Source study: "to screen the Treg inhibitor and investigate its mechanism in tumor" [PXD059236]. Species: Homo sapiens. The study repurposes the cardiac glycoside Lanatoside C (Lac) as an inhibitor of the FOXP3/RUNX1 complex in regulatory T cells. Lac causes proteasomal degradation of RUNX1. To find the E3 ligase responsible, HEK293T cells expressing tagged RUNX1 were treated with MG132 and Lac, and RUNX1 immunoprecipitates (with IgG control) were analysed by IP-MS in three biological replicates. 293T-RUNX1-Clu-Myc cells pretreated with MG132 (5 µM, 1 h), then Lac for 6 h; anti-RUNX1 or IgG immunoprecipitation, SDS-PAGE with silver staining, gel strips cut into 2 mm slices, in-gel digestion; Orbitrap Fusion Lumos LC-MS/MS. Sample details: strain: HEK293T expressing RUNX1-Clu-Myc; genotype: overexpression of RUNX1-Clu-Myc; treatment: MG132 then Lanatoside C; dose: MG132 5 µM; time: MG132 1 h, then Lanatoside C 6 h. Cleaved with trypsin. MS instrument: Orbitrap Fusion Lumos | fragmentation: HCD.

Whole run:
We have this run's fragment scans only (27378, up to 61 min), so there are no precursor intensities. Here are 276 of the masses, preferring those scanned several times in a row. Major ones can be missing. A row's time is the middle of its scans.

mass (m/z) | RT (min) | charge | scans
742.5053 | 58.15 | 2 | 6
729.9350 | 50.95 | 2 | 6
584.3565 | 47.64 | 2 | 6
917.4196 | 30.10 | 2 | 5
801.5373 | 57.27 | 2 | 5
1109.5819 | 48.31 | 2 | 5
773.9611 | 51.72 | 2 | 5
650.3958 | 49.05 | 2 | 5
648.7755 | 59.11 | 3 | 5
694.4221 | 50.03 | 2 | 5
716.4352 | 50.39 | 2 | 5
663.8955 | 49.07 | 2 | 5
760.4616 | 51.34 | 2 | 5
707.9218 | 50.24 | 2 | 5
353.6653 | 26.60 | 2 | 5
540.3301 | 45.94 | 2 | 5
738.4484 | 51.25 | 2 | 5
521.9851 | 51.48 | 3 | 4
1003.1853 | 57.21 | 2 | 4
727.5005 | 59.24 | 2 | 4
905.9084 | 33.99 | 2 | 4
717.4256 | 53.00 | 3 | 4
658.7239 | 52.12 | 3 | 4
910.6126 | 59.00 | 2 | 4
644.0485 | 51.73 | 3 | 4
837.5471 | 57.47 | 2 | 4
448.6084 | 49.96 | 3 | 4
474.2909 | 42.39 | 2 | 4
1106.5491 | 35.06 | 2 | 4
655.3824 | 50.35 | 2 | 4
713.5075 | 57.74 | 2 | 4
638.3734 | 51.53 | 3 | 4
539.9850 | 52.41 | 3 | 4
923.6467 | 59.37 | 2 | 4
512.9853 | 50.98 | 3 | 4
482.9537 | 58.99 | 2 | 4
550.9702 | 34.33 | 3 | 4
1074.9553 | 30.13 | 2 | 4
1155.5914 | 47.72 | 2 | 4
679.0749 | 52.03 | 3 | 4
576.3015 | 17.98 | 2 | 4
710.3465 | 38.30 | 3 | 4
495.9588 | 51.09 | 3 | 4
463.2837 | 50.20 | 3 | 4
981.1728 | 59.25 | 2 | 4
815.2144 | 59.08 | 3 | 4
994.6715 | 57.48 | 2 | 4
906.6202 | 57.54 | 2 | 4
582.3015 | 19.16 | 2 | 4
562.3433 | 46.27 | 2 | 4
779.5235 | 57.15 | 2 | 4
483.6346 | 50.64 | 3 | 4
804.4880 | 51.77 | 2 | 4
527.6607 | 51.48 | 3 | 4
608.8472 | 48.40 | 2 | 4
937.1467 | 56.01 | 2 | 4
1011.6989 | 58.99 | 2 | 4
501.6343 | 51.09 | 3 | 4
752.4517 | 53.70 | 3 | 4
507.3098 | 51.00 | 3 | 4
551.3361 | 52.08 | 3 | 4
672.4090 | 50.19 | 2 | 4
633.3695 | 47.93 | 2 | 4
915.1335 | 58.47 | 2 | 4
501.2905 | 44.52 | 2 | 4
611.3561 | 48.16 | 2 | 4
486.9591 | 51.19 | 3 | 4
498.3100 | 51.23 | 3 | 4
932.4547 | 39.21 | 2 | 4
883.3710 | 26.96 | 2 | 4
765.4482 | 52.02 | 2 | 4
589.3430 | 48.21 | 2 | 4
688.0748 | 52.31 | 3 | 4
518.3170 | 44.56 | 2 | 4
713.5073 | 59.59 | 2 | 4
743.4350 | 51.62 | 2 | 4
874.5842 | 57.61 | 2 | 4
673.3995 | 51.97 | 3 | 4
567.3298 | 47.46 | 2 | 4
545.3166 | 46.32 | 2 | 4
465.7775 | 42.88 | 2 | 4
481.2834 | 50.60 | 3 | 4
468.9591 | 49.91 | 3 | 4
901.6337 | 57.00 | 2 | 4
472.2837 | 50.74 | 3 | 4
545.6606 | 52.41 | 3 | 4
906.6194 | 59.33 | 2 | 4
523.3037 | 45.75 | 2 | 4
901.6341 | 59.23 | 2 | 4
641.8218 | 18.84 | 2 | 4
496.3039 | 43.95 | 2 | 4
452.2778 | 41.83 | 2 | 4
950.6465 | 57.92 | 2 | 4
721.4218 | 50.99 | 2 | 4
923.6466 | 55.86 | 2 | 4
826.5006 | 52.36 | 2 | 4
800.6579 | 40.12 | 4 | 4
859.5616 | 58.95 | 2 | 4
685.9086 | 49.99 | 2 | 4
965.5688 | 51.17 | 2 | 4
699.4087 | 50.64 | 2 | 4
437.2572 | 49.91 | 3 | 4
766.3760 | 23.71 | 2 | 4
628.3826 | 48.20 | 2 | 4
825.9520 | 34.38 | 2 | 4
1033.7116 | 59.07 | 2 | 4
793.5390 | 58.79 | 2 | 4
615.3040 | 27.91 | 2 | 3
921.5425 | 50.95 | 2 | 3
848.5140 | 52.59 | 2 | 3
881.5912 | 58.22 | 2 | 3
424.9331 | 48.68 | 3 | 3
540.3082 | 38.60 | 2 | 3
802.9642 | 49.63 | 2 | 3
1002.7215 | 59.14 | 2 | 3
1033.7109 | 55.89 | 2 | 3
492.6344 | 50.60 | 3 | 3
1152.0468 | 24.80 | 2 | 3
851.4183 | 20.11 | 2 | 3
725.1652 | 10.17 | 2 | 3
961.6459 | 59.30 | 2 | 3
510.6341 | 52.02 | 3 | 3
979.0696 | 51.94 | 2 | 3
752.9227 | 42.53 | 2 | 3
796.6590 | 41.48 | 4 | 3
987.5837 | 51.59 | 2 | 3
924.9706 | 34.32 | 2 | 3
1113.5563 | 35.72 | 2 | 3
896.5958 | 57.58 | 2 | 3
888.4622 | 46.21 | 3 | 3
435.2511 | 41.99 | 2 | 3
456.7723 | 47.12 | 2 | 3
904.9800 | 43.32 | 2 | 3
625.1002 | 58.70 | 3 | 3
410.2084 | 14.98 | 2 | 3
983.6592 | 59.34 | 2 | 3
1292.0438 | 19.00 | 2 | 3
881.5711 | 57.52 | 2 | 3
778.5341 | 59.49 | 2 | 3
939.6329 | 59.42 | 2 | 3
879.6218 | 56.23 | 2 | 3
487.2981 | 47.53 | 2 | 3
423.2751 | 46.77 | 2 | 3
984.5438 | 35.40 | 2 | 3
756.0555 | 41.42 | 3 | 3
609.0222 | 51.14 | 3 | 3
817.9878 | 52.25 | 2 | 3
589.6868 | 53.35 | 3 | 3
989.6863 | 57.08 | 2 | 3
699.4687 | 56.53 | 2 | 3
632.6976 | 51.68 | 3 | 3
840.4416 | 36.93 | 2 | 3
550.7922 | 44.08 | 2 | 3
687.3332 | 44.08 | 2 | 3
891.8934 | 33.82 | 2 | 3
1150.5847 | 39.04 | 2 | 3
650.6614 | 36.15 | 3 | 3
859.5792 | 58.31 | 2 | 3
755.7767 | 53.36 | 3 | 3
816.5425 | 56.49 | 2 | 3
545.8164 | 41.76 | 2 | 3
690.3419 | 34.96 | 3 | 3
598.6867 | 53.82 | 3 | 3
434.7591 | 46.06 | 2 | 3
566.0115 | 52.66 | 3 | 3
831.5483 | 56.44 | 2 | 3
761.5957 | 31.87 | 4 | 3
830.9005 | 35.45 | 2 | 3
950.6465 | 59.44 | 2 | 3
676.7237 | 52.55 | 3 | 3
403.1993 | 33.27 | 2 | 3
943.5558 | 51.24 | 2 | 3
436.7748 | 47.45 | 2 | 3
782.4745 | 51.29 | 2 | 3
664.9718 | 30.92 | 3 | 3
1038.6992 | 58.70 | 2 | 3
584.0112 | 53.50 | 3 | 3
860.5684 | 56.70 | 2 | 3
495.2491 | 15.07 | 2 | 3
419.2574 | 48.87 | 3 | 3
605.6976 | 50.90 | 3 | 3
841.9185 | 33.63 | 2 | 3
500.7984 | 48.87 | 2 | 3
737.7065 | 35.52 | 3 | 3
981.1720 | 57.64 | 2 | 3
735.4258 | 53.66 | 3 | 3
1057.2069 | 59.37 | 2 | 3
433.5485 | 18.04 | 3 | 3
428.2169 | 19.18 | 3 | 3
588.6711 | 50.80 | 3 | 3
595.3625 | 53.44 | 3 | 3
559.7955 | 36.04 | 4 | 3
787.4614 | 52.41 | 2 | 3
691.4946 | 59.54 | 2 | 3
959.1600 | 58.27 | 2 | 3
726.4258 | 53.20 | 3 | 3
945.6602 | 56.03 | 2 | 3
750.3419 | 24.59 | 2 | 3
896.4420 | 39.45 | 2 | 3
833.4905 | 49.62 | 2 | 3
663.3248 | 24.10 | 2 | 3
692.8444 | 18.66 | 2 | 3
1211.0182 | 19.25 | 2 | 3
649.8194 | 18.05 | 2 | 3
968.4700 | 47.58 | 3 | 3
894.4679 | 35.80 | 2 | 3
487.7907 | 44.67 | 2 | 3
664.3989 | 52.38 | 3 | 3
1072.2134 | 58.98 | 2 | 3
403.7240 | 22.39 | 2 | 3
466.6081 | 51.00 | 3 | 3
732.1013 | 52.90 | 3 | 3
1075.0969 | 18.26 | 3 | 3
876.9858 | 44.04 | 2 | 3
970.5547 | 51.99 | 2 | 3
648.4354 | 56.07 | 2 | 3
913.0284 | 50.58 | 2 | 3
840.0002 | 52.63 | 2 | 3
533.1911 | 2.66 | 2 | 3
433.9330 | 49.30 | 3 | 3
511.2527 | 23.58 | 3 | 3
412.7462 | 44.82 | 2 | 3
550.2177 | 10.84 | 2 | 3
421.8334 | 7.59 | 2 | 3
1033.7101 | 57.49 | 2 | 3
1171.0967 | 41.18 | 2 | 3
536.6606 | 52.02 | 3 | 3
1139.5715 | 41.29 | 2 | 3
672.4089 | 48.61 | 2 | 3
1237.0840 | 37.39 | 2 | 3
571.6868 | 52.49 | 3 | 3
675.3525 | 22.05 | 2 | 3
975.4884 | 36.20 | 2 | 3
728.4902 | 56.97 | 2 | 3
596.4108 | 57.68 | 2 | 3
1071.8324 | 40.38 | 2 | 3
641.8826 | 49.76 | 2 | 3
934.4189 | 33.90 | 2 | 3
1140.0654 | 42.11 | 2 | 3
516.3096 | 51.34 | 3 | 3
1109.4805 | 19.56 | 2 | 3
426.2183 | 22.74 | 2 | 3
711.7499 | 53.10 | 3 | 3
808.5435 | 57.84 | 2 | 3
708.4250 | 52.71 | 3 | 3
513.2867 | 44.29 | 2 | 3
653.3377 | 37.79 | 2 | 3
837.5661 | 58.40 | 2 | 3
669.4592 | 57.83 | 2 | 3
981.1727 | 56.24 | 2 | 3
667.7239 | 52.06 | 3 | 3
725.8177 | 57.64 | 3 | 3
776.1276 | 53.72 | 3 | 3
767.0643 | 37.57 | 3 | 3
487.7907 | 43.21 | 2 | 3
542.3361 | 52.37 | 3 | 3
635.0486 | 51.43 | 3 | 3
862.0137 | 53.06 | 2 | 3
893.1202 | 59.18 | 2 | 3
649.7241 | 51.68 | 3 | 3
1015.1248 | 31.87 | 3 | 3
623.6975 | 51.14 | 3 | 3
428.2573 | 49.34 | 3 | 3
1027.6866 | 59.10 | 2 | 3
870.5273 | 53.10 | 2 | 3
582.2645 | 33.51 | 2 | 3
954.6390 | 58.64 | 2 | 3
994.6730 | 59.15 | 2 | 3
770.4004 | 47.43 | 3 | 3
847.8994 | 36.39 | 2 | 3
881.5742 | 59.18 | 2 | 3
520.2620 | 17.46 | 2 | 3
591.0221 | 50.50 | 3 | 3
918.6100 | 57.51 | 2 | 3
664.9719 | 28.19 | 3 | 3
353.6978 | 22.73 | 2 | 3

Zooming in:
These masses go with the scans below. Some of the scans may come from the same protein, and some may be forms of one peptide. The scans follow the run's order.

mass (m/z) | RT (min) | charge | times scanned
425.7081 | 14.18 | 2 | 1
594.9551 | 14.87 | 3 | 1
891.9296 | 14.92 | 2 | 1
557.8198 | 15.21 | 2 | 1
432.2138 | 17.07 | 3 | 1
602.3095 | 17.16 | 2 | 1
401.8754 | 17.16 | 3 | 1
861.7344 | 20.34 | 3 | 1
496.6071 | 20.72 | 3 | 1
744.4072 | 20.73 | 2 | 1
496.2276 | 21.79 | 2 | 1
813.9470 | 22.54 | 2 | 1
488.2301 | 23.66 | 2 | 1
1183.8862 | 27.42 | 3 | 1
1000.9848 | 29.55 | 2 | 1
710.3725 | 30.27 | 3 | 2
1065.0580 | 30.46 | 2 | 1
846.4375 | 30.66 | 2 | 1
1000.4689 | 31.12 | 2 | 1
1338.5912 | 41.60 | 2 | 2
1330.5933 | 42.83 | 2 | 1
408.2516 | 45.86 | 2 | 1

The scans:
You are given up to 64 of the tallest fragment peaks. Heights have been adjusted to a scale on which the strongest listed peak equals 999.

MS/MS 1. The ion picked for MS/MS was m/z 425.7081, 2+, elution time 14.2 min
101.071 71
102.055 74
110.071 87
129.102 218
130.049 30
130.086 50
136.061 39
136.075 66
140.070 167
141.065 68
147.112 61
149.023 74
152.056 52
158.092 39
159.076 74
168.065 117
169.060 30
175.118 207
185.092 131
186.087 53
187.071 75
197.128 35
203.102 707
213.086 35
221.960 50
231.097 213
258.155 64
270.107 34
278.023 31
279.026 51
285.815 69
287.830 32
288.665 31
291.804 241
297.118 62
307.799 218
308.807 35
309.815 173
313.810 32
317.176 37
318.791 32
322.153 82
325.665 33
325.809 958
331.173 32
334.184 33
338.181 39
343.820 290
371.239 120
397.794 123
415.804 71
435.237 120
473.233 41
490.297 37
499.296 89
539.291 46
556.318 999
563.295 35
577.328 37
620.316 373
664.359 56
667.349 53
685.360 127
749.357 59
Proposed peptide: TEGQLM[Oxidation]R
Probability: 0.99
Peaks accounted for: 101.071 = Imm-Q | 102.055 = Imm-E | 158.092 = y1-NH3 | 175.118 = y1 | 203.102 = a2 | 213.086 = b2-H2O | 231.097 = b2 | 258.155 = y2-CH4SO | 270.107 = b3-H2O | 322.153 = y2 | 371.239 = y3-CH4SO | 435.237 = y3 | 499.296 = y4-CH4SO | 556.318 = y5-CH4SO | 563.295 = y4 | 620.316 = y5 | 685.360 = y6-CH4SO | 749.357 = y6

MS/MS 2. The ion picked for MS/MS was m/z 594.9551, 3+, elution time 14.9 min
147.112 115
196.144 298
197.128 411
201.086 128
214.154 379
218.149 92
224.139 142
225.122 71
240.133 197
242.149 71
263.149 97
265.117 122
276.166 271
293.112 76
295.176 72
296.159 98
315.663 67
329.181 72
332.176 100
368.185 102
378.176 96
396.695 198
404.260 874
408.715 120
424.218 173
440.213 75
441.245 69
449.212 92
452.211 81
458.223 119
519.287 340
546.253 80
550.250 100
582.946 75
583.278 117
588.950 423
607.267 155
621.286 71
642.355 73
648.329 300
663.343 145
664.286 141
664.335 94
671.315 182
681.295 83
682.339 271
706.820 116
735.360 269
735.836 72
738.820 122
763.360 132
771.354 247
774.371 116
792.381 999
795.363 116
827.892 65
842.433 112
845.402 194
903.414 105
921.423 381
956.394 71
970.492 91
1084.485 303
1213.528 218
Proposed peptide: QLAEKEYEGSEDTRK
Probability: 0.99
Peaks accounted for: 147.112 = y1 | 201.086 = int AE | 214.154 = a2 | 224.139 = b2-H2O | 225.122 = b2-NH3 | 242.149 = b2 | 265.117 = int EY-CO | 293.112 = int EY | 295.176 = b3-H2O | 296.159 = b3-NH3 | 315.663 = y5-H2O++ | 329.181 = int AEK | 368.185 = y6++ | 396.695 = y7++ | 404.260 = y3 | 424.218 = b4-H2O | 452.211 = y8-H2O++ | 458.223 = int AEKE | 519.287 = y4 | 550.250 = int EKEY | 588.950 = prec-H2O+++ | 607.267 = y10++ | 648.329 = y5 | 671.315 = y11++ | 681.295 = b12-H2O++ | 682.339 = b6-NH3 | 735.360 = y6 | 735.836 = y12++ | 771.354 = y13++ | 774.371 = y7-H2O | 792.381 = y7 | 827.892 = y14++ | 845.402 = b7-NH3 | 903.414 = y8-H2O | 921.423 = y8 | 1084.485 = y9 | 1213.528 = y10

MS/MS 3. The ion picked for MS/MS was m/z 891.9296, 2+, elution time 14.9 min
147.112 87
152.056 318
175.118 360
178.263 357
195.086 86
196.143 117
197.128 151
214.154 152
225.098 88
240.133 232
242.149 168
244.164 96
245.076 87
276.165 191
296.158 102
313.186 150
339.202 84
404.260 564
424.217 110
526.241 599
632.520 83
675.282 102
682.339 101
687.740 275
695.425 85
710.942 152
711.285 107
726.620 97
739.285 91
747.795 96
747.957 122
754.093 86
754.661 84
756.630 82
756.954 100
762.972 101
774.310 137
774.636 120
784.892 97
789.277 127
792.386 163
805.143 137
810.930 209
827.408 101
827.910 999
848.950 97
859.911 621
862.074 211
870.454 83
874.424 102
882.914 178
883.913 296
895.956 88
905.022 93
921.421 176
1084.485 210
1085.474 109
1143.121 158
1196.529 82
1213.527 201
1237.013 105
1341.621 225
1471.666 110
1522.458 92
Same neutral mass as scan 2, at another charge and at about the same time. The peaks in common include scan 2's b2, y1, y3, y7, y8, y9 and y10.
Proposed peptide: QLAEKEYEGSEDTRK
Probability: 0.99
Peaks accounted for: 147.112 = y1 | 214.154 = a2 | 242.149 = b2 | 296.158 = b3-NH3 | 313.186 = b3 | 404.260 = y3 | 424.217 = b4-H2O | 682.339 = b6-NH3 | 792.386 = y7 | 882.914 = prec-H2O++ | 921.421 = y8 | 1084.485 = y9 | 1213.527 = y10 | 1341.621 = y11

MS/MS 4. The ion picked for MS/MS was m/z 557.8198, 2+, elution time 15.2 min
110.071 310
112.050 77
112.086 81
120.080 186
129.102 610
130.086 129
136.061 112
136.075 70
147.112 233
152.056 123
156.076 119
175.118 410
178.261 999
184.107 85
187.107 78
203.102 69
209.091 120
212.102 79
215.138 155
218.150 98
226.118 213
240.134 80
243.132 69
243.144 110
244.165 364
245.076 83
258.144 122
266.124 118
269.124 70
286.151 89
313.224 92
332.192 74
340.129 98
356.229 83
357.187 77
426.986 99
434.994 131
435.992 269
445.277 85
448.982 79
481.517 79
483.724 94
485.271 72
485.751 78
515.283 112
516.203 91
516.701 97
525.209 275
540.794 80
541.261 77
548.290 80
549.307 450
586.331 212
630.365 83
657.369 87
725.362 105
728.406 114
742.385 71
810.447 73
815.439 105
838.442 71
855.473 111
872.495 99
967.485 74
Proposed peptide: NKLEGEIRR
Probability: 0.95
Peaks accounted for: 112.086 = Imm-R-NH3 | 175.118 = y1 | 226.118 = b2-NH3 | 243.144 = b2 | 356.229 = b3 | 485.271 = b4 | 549.307 = prec-NH3++ | 630.365 = y5 | 742.385 = y6-NH3 | 855.473 = y7-NH3 | 872.495 = y7

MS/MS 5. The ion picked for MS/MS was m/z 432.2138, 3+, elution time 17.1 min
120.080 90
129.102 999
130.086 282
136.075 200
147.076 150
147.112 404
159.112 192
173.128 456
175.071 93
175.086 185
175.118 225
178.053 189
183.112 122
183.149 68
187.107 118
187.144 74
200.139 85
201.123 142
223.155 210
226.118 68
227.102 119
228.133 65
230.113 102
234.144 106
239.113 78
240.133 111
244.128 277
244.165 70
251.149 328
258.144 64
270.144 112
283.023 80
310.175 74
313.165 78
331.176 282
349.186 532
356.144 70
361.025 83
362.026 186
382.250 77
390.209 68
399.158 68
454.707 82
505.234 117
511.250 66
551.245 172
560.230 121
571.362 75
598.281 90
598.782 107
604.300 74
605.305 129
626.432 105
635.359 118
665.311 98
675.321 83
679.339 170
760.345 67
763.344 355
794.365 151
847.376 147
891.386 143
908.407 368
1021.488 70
Proposed peptide: VSSINDKSDW[Oxidation]K
Probability: 0.90
Peaks accounted for: 129.102 = y1-H2O | 130.086 = y1-NH3 | 147.112 = y1 | 159.112 = a2 | 187.107 = b2 | 331.176 = y2-H2O | 349.186 = y2 | 454.707 = y7++ | 511.250 = y8++ | 551.245 = y4 | 598.281 = y10++ | 598.782 = y10++ isotope | 679.339 = y5 | 794.365 = y6 | 891.386 = y7-NH3 | 908.407 = y7 | 1021.488 = y8

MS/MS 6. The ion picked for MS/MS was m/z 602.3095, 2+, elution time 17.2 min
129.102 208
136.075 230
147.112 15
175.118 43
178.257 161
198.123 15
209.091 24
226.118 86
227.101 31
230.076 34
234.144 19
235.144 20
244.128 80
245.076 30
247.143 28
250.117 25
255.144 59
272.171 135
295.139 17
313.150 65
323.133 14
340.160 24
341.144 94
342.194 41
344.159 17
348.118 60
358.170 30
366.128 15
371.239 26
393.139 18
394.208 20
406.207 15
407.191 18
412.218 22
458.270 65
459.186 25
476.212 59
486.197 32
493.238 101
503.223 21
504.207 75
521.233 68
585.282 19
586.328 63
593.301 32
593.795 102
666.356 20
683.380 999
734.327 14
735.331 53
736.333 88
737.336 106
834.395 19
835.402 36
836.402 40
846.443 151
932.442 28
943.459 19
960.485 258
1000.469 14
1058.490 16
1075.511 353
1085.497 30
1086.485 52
Proposed peptide: KDNYPQSVPR
Probability: 0.99
Peaks accounted for: 136.075 = Imm-Y | 175.118 = y1 | 226.118 = b2-H2O | 227.101 = b2-NH3 | 230.076 = int DN | 244.128 = b2 | 255.144 = y2-NH3 | 272.171 = y2 | 295.139 = int PQS-H2O | 313.150 = int PQS | 340.160 = b3-H2O | 341.144 = b3-NH3 | 342.194 = y6++ | 358.170 = b3 | 371.239 = y3 | 393.139 = int DNY | 412.218 = int PQSV | 458.270 = y4 | 476.212 = int YPQS | 493.238 = a4 | 503.223 = b4-H2O | 504.207 = b4-NH3 | 521.233 = b4 | 586.328 = y5 | 593.301 = prec-H2O++ | 593.795 = prec-NH3++ | 666.356 = y6-NH3 | 683.380 = y6 | 846.443 = y7 | 932.442 = b8 | 943.459 = y8-NH3 | 960.485 = y8 | 1058.490 = y9-NH3 | 1075.511 = y9

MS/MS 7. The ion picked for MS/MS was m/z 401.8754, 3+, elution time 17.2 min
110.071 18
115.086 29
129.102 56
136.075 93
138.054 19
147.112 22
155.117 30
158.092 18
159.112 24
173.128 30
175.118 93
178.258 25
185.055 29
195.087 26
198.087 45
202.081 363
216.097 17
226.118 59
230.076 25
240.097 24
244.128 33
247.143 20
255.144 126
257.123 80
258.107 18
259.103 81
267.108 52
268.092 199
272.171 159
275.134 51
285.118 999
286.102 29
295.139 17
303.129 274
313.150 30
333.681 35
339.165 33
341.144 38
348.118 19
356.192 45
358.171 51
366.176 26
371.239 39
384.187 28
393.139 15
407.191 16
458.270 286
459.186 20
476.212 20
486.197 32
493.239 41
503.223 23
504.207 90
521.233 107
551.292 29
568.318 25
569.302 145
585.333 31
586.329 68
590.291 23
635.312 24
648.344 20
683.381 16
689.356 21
Same neutral mass as scan 6, in a different charge state and at about the same time. The peaks in common include that scan's b3, b4, y1, y2, y3, y4, y5 and y6.
Proposed peptide: KDNYPQSVPR
Probability: 0.99
Peaks accounted for: 136.075 = Imm-Y | 158.092 = y1-NH3 | 175.118 = y1 | 226.118 = b2-H2O | 244.128 = b2 | 255.144 = y2-NH3 | 272.171 = y2 | 295.139 = int PQS-H2O | 313.150 = int PQS | 333.681 = y6-NH3++ | 341.144 = b3-NH3 | 358.171 = b3 | 371.239 = y3 | 393.139 = int DNY | 458.270 = y4 | 476.212 = int YPQS | 493.239 = a4 | 503.223 = b4-H2O | 504.207 = b4-NH3 | 521.233 = b4 | 568.318 = y5-H2O | 569.302 = y5-NH3 | 586.329 = y5 | 683.381 = y6

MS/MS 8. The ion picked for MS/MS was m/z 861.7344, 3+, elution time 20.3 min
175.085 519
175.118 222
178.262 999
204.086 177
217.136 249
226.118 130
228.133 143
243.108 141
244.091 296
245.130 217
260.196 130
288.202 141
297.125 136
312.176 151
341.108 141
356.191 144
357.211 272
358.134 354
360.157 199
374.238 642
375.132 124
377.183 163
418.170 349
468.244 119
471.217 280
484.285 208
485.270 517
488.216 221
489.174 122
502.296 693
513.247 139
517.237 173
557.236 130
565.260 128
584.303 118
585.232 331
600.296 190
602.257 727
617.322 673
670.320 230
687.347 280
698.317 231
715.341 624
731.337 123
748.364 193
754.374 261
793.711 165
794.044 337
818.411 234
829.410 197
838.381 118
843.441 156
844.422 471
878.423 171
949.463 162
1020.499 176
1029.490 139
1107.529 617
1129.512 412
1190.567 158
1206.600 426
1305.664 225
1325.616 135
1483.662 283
Proposed peptide: GM[Oxidation]PPQSVVC[Carbamidomethyl]KPQEPGHFYSEHR
Probability: 0.90
Peaks accounted for: 175.118 = y1 | 312.176 = y2 | 565.260 = y9++ | 793.711 = y20+++ | 794.044 = y20+++ isotope | 838.381 = y6 | 1129.512 = y9 | 1325.616 = b12 | 1483.662 = y12

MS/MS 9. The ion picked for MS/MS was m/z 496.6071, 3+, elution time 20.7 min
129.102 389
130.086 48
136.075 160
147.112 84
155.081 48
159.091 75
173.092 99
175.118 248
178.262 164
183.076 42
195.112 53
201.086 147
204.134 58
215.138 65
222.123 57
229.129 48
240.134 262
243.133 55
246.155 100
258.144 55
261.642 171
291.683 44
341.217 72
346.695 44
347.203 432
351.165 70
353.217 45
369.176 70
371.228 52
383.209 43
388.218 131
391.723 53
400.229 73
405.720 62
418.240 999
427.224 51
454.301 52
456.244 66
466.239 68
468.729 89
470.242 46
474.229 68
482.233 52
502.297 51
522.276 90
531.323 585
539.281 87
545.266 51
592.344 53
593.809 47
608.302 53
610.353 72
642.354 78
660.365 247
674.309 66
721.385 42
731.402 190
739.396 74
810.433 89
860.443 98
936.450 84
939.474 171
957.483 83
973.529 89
Proposed peptide: EKEKLEAELATAR
Probability: 0.99
Peaks accounted for: 155.081 = int AT-H2O | 173.092 = int AT | 175.118 = y1 | 183.076 = int EA-H2O | 201.086 = int EA | 215.138 = int LE-CO | 229.129 = y2-NH3 | 240.134 = b2-H2O | 243.133 = int LE | 246.155 = y2 | 258.144 = b2 | 347.203 = y3 | 353.217 = int EKL-H2O | 369.176 = b3-H2O | 371.228 = int EKL | 400.229 = y4-H2O | 405.720 = b7-H2O++ | 418.240 = y4 | 470.242 = b8-H2O++ | 531.323 = y5 | 610.353 = b5-H2O | 642.354 = y6-H2O | 660.365 = y6 | 731.402 = y7 | 739.396 = b6-H2O | 810.433 = b7-H2O | 860.443 = y8 | 939.474 = b8-H2O | 957.483 = b8 | 973.529 = y9

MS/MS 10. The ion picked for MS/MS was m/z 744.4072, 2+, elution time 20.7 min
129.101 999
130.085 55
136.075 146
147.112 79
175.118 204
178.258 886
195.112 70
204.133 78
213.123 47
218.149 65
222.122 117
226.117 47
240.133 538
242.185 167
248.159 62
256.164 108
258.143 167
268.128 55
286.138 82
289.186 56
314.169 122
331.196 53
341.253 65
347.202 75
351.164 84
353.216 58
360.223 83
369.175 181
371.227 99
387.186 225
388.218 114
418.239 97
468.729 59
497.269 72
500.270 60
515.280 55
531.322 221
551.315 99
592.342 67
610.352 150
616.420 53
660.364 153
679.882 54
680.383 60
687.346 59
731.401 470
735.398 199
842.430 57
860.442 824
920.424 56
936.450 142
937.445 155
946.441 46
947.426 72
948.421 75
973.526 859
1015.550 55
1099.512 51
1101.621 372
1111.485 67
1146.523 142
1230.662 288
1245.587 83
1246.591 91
Same neutral mass as scan 9, at another charge and at about the same time. Recurring here: scan 9's y1, y3, y4, y5, y6, y7, y8 and y9.
Proposed peptide: EKEKLEAELATAR
Probability: 0.99
Peaks accounted for: 175.118 = y1 | 240.133 = b2-H2O | 242.185 = int KL | 258.143 = b2 | 314.169 = int LEA | 347.202 = y3 | 353.216 = int EKL-H2O | 369.175 = b3-H2O | 371.227 = int EKL | 387.186 = b3 | 418.239 = y4 | 497.269 = b4-H2O | 500.270 = int EKLE | 515.280 = b4 | 531.322 = y5 | 551.315 = y10++ | 610.352 = b5-H2O | 660.364 = y6 | 679.882 = y12++ | 680.383 = y12++ isotope | 731.401 = y7 | 735.398 = prec-H2O++ | 842.430 = y8-H2O | 860.442 = y8 | 973.526 = y9 | 1101.621 = y10 | 1230.662 = y11

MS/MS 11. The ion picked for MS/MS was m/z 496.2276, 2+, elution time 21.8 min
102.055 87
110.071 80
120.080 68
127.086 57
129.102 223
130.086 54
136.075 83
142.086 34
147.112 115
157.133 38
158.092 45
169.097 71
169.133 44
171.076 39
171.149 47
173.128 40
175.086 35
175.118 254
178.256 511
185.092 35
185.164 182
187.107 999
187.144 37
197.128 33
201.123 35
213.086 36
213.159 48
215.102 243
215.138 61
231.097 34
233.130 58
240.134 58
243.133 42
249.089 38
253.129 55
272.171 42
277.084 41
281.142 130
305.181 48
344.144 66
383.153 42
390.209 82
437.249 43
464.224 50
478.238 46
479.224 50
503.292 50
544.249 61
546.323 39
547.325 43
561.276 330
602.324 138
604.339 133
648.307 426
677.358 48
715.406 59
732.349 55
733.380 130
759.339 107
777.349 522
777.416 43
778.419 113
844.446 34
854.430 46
Proposed peptide: DVESPSW[Oxidation]R
Probability: 0.75
Peaks accounted for: 102.055 = Imm-E | 158.092 = y1-NH3 | 175.118 = y1 | 185.092 = int SP | 187.107 = a2 | 215.102 = b2 | 281.142 = y4++ | 344.144 = b3 | 464.224 = y3 | 544.249 = y4-NH3 | 561.276 = y4 | 648.307 = y5 | 759.339 = y6-H2O | 777.349 = y6

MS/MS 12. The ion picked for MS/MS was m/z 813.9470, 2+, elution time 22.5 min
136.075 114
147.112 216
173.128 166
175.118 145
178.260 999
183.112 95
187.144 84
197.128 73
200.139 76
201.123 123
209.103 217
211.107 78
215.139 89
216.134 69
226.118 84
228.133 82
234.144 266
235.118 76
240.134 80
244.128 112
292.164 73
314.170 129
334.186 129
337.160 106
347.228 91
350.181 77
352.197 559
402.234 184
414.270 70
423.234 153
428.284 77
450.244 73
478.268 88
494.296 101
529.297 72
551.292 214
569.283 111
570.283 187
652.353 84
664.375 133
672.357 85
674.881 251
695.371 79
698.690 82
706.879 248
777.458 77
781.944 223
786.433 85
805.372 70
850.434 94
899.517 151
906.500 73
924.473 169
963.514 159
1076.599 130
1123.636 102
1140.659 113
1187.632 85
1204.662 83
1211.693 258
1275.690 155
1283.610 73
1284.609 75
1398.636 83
Proposed peptide: TLHAQIIEKDAM[Oxidation]IK
Probability: 0.99
Peaks accounted for: 147.112 = y1 | 187.144 = a2 | 197.128 = b2-H2O | 215.139 = b2 | 334.186 = b3-H2O | 337.160 = int HAQ | 352.197 = b3 | 414.270 = y4-CH4SO | 423.234 = b4 | 450.244 = int LHAQ | 478.268 = y4 | 529.297 = y5-CH4SO | 551.292 = b5 | 664.375 = b6 | 674.881 = y12-CH4SO++ | 706.879 = y12++ | 777.458 = b7 | 781.944 = prec-CH4SO++ | 786.433 = y7-CH4SO | 850.434 = y7 | 899.517 = y8-CH4SO | 906.500 = b8 | 963.514 = y8 | 1076.599 = y9 | 1140.659 = y10-CH4SO | 1187.632 = y10-NH3 | 1204.662 = y10 | 1211.693 = y11-CH4SO | 1275.690 = y11

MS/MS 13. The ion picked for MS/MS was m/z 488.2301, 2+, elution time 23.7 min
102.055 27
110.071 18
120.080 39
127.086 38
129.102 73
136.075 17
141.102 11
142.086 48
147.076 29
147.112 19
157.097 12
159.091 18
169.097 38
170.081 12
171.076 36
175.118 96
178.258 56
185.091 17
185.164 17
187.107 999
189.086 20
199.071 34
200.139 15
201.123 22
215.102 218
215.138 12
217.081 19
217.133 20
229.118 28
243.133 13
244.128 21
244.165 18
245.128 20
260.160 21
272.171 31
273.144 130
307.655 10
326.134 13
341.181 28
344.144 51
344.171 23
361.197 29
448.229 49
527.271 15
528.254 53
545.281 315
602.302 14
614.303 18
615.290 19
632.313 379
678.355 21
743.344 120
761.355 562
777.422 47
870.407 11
Proposed peptide: DVESPSWR
Probability: 0.99
Peaks accounted for: 102.055 = Imm-E | 157.097 = int SP-CO | 159.091 = Imm-W | 175.118 = y1 | 185.091 = int SP | 187.107 = a2 | 189.086 = int ES-CO | 199.071 = int ES-H2O | 201.123 = int VE-CO | 215.102 = b2 | 217.081 = int ES | 229.118 = int VE | 273.144 = y4++ | 307.655 = y5-H2O++ | 326.134 = b3-H2O | 344.144 = b3 | 344.171 = y2-NH3 | 361.197 = y2 | 448.229 = y3 | 527.271 = y4-H2O | 528.254 = y4-NH3 | 545.281 = y4 | 614.303 = y5-H2O | 615.290 = y5-NH3 | 632.313 = y5 | 743.344 = y6-H2O | 761.355 = y6

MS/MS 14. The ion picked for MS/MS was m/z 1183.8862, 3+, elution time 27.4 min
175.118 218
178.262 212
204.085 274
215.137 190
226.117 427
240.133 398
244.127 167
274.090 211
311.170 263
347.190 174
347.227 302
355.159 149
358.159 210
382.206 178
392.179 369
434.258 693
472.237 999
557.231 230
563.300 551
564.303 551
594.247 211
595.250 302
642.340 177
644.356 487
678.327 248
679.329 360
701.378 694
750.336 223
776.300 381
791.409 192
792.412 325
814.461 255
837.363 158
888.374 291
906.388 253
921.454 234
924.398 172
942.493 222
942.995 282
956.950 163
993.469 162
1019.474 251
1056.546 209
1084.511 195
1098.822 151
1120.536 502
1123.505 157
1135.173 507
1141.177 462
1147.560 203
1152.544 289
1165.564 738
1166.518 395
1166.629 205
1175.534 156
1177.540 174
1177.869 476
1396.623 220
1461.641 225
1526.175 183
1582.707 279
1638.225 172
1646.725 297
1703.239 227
Proposed peptide: VYSTSSSAGSGGGSPAVGSVC[Carbamidomethyl]YARGRC[Carbamidomethyl]GGGGYGIHGR selected as M+1
Probability: 0.60
Peaks accounted for: 175.118 = y1 | 1123.505 = b24++ | 1177.540 = prec-H2O+++ | 1177.869 = prec-NH3+++

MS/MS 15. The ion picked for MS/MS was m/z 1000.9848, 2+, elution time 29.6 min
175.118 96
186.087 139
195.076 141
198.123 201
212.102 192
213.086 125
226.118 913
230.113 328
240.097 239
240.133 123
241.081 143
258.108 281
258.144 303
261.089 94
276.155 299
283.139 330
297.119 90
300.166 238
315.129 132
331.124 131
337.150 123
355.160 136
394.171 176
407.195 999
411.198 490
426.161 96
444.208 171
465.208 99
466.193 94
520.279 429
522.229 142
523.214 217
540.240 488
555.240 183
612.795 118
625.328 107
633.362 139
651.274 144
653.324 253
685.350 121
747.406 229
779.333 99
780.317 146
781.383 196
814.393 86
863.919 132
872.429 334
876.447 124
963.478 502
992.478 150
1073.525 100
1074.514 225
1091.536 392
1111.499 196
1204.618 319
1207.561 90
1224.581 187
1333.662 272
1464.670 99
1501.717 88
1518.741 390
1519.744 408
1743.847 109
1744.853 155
Proposed peptide: QEPQGQEIQSENLIMEK
Probability: 0.99
Peaks accounted for: 186.087 = int QG | 198.123 = int PQ-CO | 226.118 = int PQ | 230.113 = a2 | 240.097 = b2-H2O | 241.081 = b2-NH3 | 258.108 = b2 | 258.144 = y2-H2O | 261.089 = int ME | 276.155 = y2 | 283.139 = int PQG | 297.119 = int GQE-H2O | 315.129 = int GQE | 331.124 = int SEN | 337.150 = b3-H2O | 355.160 = b3 | 407.195 = y3 | 411.198 = int PQGQ | 444.208 = int SENL | 465.208 = b4-H2O | 466.193 = b4-NH3 | 520.279 = y4 | 522.229 = b5-H2O | 523.214 = b5-NH3 | 540.240 = b5 | 633.362 = y5 | 651.274 = b6-NH3 | 653.324 = int PQGQEI | 747.406 = y6 | 779.333 = b7-H2O | 780.317 = b7-NH3 | 863.919 = y15-NH3++ | 872.429 = y15++ | 876.447 = y7 | 963.478 = y8 | 1073.525 = y9-H2O | 1074.514 = y9-NH3 | 1091.536 = y9 | 1204.618 = y10 | 1333.662 = y11 | 1501.717 = y13-NH3 | 1518.741 = y13 | 1519.744 = y13 isotope | 1743.847 = y15 | 1744.853 = y15 isotope

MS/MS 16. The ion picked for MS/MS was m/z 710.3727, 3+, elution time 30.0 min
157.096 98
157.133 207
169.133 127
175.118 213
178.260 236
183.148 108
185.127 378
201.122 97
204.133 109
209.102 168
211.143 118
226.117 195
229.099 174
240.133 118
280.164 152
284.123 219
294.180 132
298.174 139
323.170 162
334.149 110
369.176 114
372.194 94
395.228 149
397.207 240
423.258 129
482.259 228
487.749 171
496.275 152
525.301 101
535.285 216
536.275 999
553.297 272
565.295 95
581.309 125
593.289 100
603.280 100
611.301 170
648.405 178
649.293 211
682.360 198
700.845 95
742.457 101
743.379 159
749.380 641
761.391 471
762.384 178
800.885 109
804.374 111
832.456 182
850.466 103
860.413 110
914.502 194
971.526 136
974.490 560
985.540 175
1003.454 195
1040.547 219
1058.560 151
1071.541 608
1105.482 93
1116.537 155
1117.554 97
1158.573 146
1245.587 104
Proposed peptide: AHPPVTSAPLSPPQPNDLYK
Probability: 0.90
Peaks accounted for: 183.148 = int PL-CO | 201.122 = int VT | 209.102 = b2 | 211.143 = int PL | 226.117 = int PQ | 280.164 = int PVT-H2O | 294.180 = int PPV | 298.174 = int PVT | 323.170 = int PPQ | 372.194 = b8-H2O++ | 395.228 = int PPVT | 423.258 = y3 | 482.259 = int PPVTS | 487.749 = y8++ | 536.275 = y9++ | 553.297 = int PPVTSA | 649.293 = int PPQPND | 743.379 = b8-H2O | 749.380 = y6 | 761.391 = b8 | 860.413 = y7-NH3 | 971.526 = b10 | 974.490 = y8 | 1040.547 = b11-H2O | 1058.560 = b11 | 1071.541 = y9 | 1158.573 = y10

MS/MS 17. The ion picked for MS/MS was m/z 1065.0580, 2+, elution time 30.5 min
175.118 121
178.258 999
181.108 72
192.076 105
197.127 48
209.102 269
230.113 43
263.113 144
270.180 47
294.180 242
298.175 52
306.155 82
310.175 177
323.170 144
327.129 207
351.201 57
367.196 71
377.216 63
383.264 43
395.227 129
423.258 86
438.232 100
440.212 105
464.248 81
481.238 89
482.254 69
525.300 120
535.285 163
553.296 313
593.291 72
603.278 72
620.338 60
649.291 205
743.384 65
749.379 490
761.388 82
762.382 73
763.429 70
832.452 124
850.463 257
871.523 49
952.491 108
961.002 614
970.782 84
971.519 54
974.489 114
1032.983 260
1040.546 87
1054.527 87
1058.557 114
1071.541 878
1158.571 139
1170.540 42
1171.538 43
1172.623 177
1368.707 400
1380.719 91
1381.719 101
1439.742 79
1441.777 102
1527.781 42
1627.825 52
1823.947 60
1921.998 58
The same neutral mass as scan 16, in a different charge state and at about the same time. Recurring here: that scan's b8, b10, b11, y3, y6, y8, y9 and y10.
Proposed peptide: AHPPVTSAPLSPPQPNDLYK
Probability: 0.99
Peaks accounted for: 181.108 = a2 | 197.127 = int PV | 209.102 = b2 | 294.180 = int PPV | 298.175 = int PVT | 306.155 = b3 | 310.175 = y2 | 323.170 = int PPQ | 327.129 = int PND | 395.227 = int PPVT | 423.258 = y3 | 440.212 = int PNDL | 553.296 = int PPVTSA | 603.278 = int PNDLY | 620.338 = int PLSPPQ | 649.291 = int PPQPND | 743.384 = b8-H2O | 749.379 = y6 | 761.388 = b8 | 952.491 = y18-NH3++ | 961.002 = y18++ | 971.519 = b10 | 974.489 = y8 | 1040.546 = b11-H2O | 1058.557 = b11 | 1071.541 = y9 | 1158.571 = y10 | 1368.707 = y12 | 1380.719 = b14 | 1381.719 = b14 isotope | 1439.742 = y13 | 1627.825 = y15 | 1823.947 = y17

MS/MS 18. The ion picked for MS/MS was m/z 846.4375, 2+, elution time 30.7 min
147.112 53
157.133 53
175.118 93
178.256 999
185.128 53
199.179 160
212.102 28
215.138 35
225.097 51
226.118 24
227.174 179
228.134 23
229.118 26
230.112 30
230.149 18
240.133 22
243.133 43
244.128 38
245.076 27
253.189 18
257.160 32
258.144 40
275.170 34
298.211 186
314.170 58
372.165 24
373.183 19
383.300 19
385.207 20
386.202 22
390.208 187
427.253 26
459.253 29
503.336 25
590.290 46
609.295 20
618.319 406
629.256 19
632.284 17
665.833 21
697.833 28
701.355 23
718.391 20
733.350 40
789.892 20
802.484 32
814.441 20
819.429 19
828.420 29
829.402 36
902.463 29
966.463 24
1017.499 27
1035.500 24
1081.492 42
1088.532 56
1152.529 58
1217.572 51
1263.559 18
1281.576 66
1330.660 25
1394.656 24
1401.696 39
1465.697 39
Proposed peptide: ILALEADM[Oxidation]TKWEQK
Probability: 0.99
Peaks accounted for: 147.112 = y1 | 199.179 = a2 | 227.174 = b2 | 257.160 = y2-H2O | 258.144 = y2-NH3 | 275.170 = y2 | 298.211 = b3 | 314.170 = int ALE | 385.207 = int ALEA | 386.202 = y3-H2O | 427.253 = int LALE | 590.290 = y4 | 632.284 = y10-H2O++ | 665.833 = y11-CH4SO++ | 697.833 = y11++ | 701.355 = y5-NH3 | 718.391 = y5 | 733.350 = y12++ | 789.892 = y13++ | 819.429 = y6 | 902.463 = y7-CH4SO | 966.463 = y7 | 1017.499 = y8-CH4SO | 1081.492 = y8 | 1088.532 = y9-CH4SO | 1152.529 = y9 | 1217.572 = y10-CH4SO | 1263.559 = y10-H2O | 1281.576 = y10 | 1330.660 = y11-CH4SO | 1394.656 = y11 | 1401.696 = y12-CH4SO | 1465.697 = y12

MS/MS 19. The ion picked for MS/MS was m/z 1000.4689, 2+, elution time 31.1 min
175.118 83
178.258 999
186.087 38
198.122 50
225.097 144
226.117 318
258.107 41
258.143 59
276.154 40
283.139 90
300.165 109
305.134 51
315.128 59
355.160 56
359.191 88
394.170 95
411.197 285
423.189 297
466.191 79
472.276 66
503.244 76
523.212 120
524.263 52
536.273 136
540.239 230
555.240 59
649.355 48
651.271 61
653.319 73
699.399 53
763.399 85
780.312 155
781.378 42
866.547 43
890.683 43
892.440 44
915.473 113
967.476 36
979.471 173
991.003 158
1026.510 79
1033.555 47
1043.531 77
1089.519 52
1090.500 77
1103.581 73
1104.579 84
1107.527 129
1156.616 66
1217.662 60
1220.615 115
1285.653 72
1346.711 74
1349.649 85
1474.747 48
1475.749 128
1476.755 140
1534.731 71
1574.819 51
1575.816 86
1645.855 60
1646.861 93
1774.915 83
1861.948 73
Proposed peptide: [Gln->pyro-Glu]-QEPQGQEIQSENLIM[Oxidation]EK
Probability: 0.99
Peaks accounted for: 258.143 = y2-H2O | 276.154 = y2 | 283.139 = int PQG | 315.128 = int GQE | 355.160 = int EPQ | 359.191 = y3-CH4SO | 411.197 = int PQGQ | 423.189 = y3 | 466.191 = b4 | 472.276 = y4-CH4SO | 523.212 = b5 | 536.273 = y4 | 540.239 = int PQGQE | 649.355 = y5 | 651.271 = b6 | 653.319 = int PQGQEI | 699.399 = y6-CH4SO | 763.399 = y6 | 780.312 = b7 | 892.440 = y7 | 915.473 = y8-CH4SO | 979.471 = y8 | 1043.531 = y9-CH4SO | 1089.519 = y9-H2O | 1107.527 = y9 | 1156.616 = y10-CH4SO | 1220.615 = y10 | 1285.653 = y11-CH4SO | 1349.649 = y11 | 1534.731 = y13

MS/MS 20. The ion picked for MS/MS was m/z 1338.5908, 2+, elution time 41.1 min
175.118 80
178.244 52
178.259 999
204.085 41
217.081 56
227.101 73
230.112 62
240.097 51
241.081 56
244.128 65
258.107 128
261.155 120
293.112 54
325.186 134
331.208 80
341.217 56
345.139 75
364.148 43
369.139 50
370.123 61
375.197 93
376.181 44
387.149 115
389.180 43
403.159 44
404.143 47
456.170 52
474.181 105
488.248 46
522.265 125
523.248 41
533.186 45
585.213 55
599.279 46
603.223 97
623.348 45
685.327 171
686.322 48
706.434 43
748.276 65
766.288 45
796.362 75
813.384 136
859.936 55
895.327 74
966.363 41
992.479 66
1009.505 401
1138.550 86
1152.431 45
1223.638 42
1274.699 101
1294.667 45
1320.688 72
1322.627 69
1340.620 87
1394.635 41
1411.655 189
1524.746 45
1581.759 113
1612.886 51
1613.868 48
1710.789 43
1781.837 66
Proposed peptide: SEQEEYEAEGIAW[Oxidation]EPVQYFNNK
Probability: 0.90
Peaks accounted for: 217.081 = b2 | 227.101 = int EP | 230.112 = int EQ-CO | 240.097 = int EQ-H2O | 244.128 = y2-NH3 | 258.107 = int EQ | 261.155 = y2 | 293.112 = int EY | 325.186 = int PVQ | 345.139 = b3 | 364.148 = int YEA | 369.139 = int EQE-H2O | 375.197 = y3 | 387.149 = int EQE | 403.159 = int AW[Oxidation]E | 456.170 = b4-H2O | 474.181 = b4 | 488.248 = int PVQY | 522.265 = y4 | 585.213 = b5-H2O | 603.223 = b5 | 685.327 = y5 | 748.276 = b6-H2O | 766.288 = b6 | 796.362 = y6-NH3 | 813.384 = y6 | 895.327 = b7 | 966.363 = b8 | 992.479 = y8-NH3 | 1009.505 = y8 | 1138.550 = y9 | 1152.431 = b10 | 1340.620 = y10 | 1394.635 = y11-NH3 | 1411.655 = y11 | 1524.746 = y12 | 1581.759 = y13 | 1781.837 = y15

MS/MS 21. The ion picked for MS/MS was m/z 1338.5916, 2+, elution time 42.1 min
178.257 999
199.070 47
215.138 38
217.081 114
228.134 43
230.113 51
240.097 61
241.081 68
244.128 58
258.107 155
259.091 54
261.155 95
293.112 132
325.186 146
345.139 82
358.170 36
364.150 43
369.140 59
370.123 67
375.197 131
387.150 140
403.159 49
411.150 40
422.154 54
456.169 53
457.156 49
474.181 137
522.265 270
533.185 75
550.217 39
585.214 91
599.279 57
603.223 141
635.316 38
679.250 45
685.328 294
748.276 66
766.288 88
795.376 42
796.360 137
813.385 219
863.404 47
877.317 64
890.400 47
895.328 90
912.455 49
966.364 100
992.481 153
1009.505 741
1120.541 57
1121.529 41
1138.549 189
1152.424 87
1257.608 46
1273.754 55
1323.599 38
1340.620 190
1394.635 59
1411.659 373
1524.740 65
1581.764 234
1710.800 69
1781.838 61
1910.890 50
Same precursor as scan 20. Recurring here: scan 20's y6, y8, y9, y10, y11, y12, y13 and y15.
Proposed peptide: SEQEEYEAEGIAW[Oxidation]EPVQYFNNK
Probability: 0.90
Peaks accounted for: 199.070 = b2-H2O | 217.081 = b2 | 228.134 = int VQ | 230.113 = int EQ-CO | 240.097 = int EQ-H2O | 241.081 = int EE-H2O | 244.128 = y2-NH3 | 258.107 = int EQ | 259.091 = int EE | 261.155 = y2 | 293.112 = int EY | 325.186 = int PVQ | 345.139 = b3 | 358.170 = y3-NH3 | 364.150 = int YEA | 369.140 = int EQE-H2O | 375.197 = y3 | 387.150 = int EQE | 403.159 = int AW[Oxidation]E | 422.154 = int EEY | 456.169 = b4-H2O | 457.156 = b4-NH3 | 474.181 = b4 | 522.265 = y4 | 585.214 = b5-H2O | 603.223 = b5 | 635.316 = int PVQYF | 685.328 = y5 | 748.276 = b6-H2O | 766.288 = b6 | 796.360 = y6-NH3 | 813.385 = y6 | 877.317 = b7-H2O | 895.328 = b7 | 912.455 = y7 | 966.364 = b8 | 992.481 = y8-NH3 | 1009.505 = y8 | 1120.541 = y9-H2O | 1121.529 = y9-NH3 | 1138.549 = y9 | 1152.424 = b10 | 1323.599 = y10-NH3 | 1340.620 = y10 | 1394.635 = y11-NH3 | 1411.659 = y11 | 1524.740 = y12 | 1581.764 = y13 | 1710.800 = y14 | 1781.838 = y15 | 1910.890 = y16

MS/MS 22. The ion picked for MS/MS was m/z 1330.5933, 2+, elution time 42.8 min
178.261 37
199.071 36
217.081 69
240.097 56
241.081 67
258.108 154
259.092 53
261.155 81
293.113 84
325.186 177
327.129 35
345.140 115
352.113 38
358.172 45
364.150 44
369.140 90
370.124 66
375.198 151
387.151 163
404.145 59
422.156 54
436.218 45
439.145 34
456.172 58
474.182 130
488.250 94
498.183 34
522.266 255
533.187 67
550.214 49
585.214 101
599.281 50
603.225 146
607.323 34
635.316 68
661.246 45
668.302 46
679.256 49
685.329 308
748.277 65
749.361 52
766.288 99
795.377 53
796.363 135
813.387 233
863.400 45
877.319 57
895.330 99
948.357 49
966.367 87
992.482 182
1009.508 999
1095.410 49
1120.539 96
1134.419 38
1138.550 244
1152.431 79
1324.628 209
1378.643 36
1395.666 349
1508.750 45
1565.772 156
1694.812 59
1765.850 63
Compared with scan 20, the neutral mass is about 15.99 Da lighter. The peaks in common include scan 20's b10, y2, y3, y4, y5, y6, y8 and y9. Moved by the same mass: scan 20's y10 to 1324.628, y11 to 1395.666, y12 to 1508.750, y13 to 1565.772, y15 to 1765.850.
Proposed peptide: SEQEEYEAEGIAWEPVQYFNNK
Probability: 0.99
Peaks accounted for: 199.071 = b2-H2O | 217.081 = b2 | 240.097 = int EQ-H2O | 241.081 = int EE-H2O | 258.108 = int EQ | 259.092 = int EE | 261.155 = y2 | 293.113 = int EY | 325.186 = int PVQ | 327.129 = b3-H2O | 345.140 = b3 | 358.172 = y3-NH3 | 364.150 = int YEA | 369.140 = int EQE-H2O | 375.198 = y3 | 387.151 = int EQE | 404.145 = int EEY-H2O | 422.156 = int EEY | 456.172 = b4-H2O | 474.182 = b4 | 488.250 = int PVQY | 522.266 = y4 | 550.214 = int QEEY | 585.214 = b5-H2O | 603.225 = b5 | 635.316 = int PVQYF | 668.302 = y5-NH3 | 685.329 = y5 | 748.277 = b6-H2O | 749.361 = int PVQYFN | 766.288 = b6 | 796.363 = y6-NH3 | 813.387 = y6 | 877.319 = b7-H2O | 895.330 = b7 | 948.357 = b8-H2O | 966.367 = b8 | 992.482 = y8-NH3 | 1009.508 = y8 | 1095.410 = b9 | 1120.539 = y9-H2O | 1134.419 = b10-H2O | 1138.550 = y9 | 1152.431 = b10 | 1324.628 = y10 | 1378.643 = y11-NH3 | 1395.666 = y11 | 1508.750 = y12 | 1565.772 = y13 | 1694.812 = y14 | 1765.850 = y15

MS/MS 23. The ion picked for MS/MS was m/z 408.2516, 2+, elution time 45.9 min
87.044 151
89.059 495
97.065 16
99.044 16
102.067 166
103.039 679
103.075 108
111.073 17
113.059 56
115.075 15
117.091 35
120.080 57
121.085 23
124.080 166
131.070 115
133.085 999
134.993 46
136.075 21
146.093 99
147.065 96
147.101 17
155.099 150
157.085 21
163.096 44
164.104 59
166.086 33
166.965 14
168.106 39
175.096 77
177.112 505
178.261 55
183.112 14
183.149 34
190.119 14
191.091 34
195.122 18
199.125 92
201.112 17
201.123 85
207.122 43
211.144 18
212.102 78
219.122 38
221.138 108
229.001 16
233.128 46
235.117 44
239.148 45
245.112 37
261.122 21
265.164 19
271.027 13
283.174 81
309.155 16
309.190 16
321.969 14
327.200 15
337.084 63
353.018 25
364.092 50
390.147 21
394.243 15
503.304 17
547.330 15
Proposed peptide: not identified

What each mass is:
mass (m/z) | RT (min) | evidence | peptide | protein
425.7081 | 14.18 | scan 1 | TEGQLM[Oxidation]R | AMOT
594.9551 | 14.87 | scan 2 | QLAEKEYEGSEDTRK | AMOT
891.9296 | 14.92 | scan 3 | QLAEKEYEGSEDTRK | AMOT
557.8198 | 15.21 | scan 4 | NKLEGEIRR | AMOT (or a close relative)
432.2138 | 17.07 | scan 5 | VSSINDKSDW[Oxidation]K | MYO1C
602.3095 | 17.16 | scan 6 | KDNYPQSVPR | MYO1C
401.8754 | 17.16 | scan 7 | KDNYPQSVPR | MYO1C
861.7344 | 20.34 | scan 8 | GM[Oxidation]PPQSVVC[Carbamidomethyl]KPQEPGHFYSEHR | AMOT
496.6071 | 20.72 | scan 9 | EKEKLEAELATAR | AMOT
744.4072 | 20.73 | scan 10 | EKEKLEAELATAR | AMOT
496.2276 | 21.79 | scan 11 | DVESPSW[Oxidation]R (uncertain) | MYO1C, if the peptide is right
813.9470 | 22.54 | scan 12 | TLHAQIIEKDAM[Oxidation]IK | AMOT
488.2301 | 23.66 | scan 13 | DVESPSWR | MYO1C
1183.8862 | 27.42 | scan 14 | VYSTSSSAGSGGGSPAVGSVC[Carbamidomethyl]YARGRC[Carbamidomethyl]GGGGYGIHGR selected as M+1 (uncertain) | KRT77 (or a close relative), a contaminant, if the peptide is right
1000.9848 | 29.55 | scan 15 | QEPQGQEIQSENLIMEK | AMOT
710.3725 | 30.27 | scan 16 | AHPPVTSAPLSPPQPNDLYK | AMOT
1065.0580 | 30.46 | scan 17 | AHPPVTSAPLSPPQPNDLYK | AMOT
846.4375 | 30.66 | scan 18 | ILALEADM[Oxidation]TKWEQK | AMOT (or a close relative)
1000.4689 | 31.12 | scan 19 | [Gln->pyro-Glu]-QEPQGQEIQSENLIM[Oxidation]EK | AMOT
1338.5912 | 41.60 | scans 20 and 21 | SEQEEYEAEGIAW[Oxidation]EPVQYFNNK | MYO1C
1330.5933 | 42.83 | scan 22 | SEQEEYEAEGIAWEPVQYFNNK | MYO1C
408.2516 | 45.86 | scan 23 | unknown | -

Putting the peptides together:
- Scans 1, 2, 3, 4, 8, 9, 10, 12, 15, 16, 17, 18 and 19: 9 peptides of Angiomotin (AMOT, Q4VCS5). These scans cover residues 78-94, 190-209, 246-267, 274-280, 495-503, 521-535, 550-562, 671-684 and 750-763 of its 1084 residues. 2 of the peptides could also come from a close relative.
- Scans 5, 6, 7, 13, 20, 21 and 22: 4 peptides of Unconventional myosin-Ic (MYO1C, O00159). These scans cover residues 275-285, 405-412, 456-477 and 885-894 of its 1063 residues. Scan 11 may belong here too.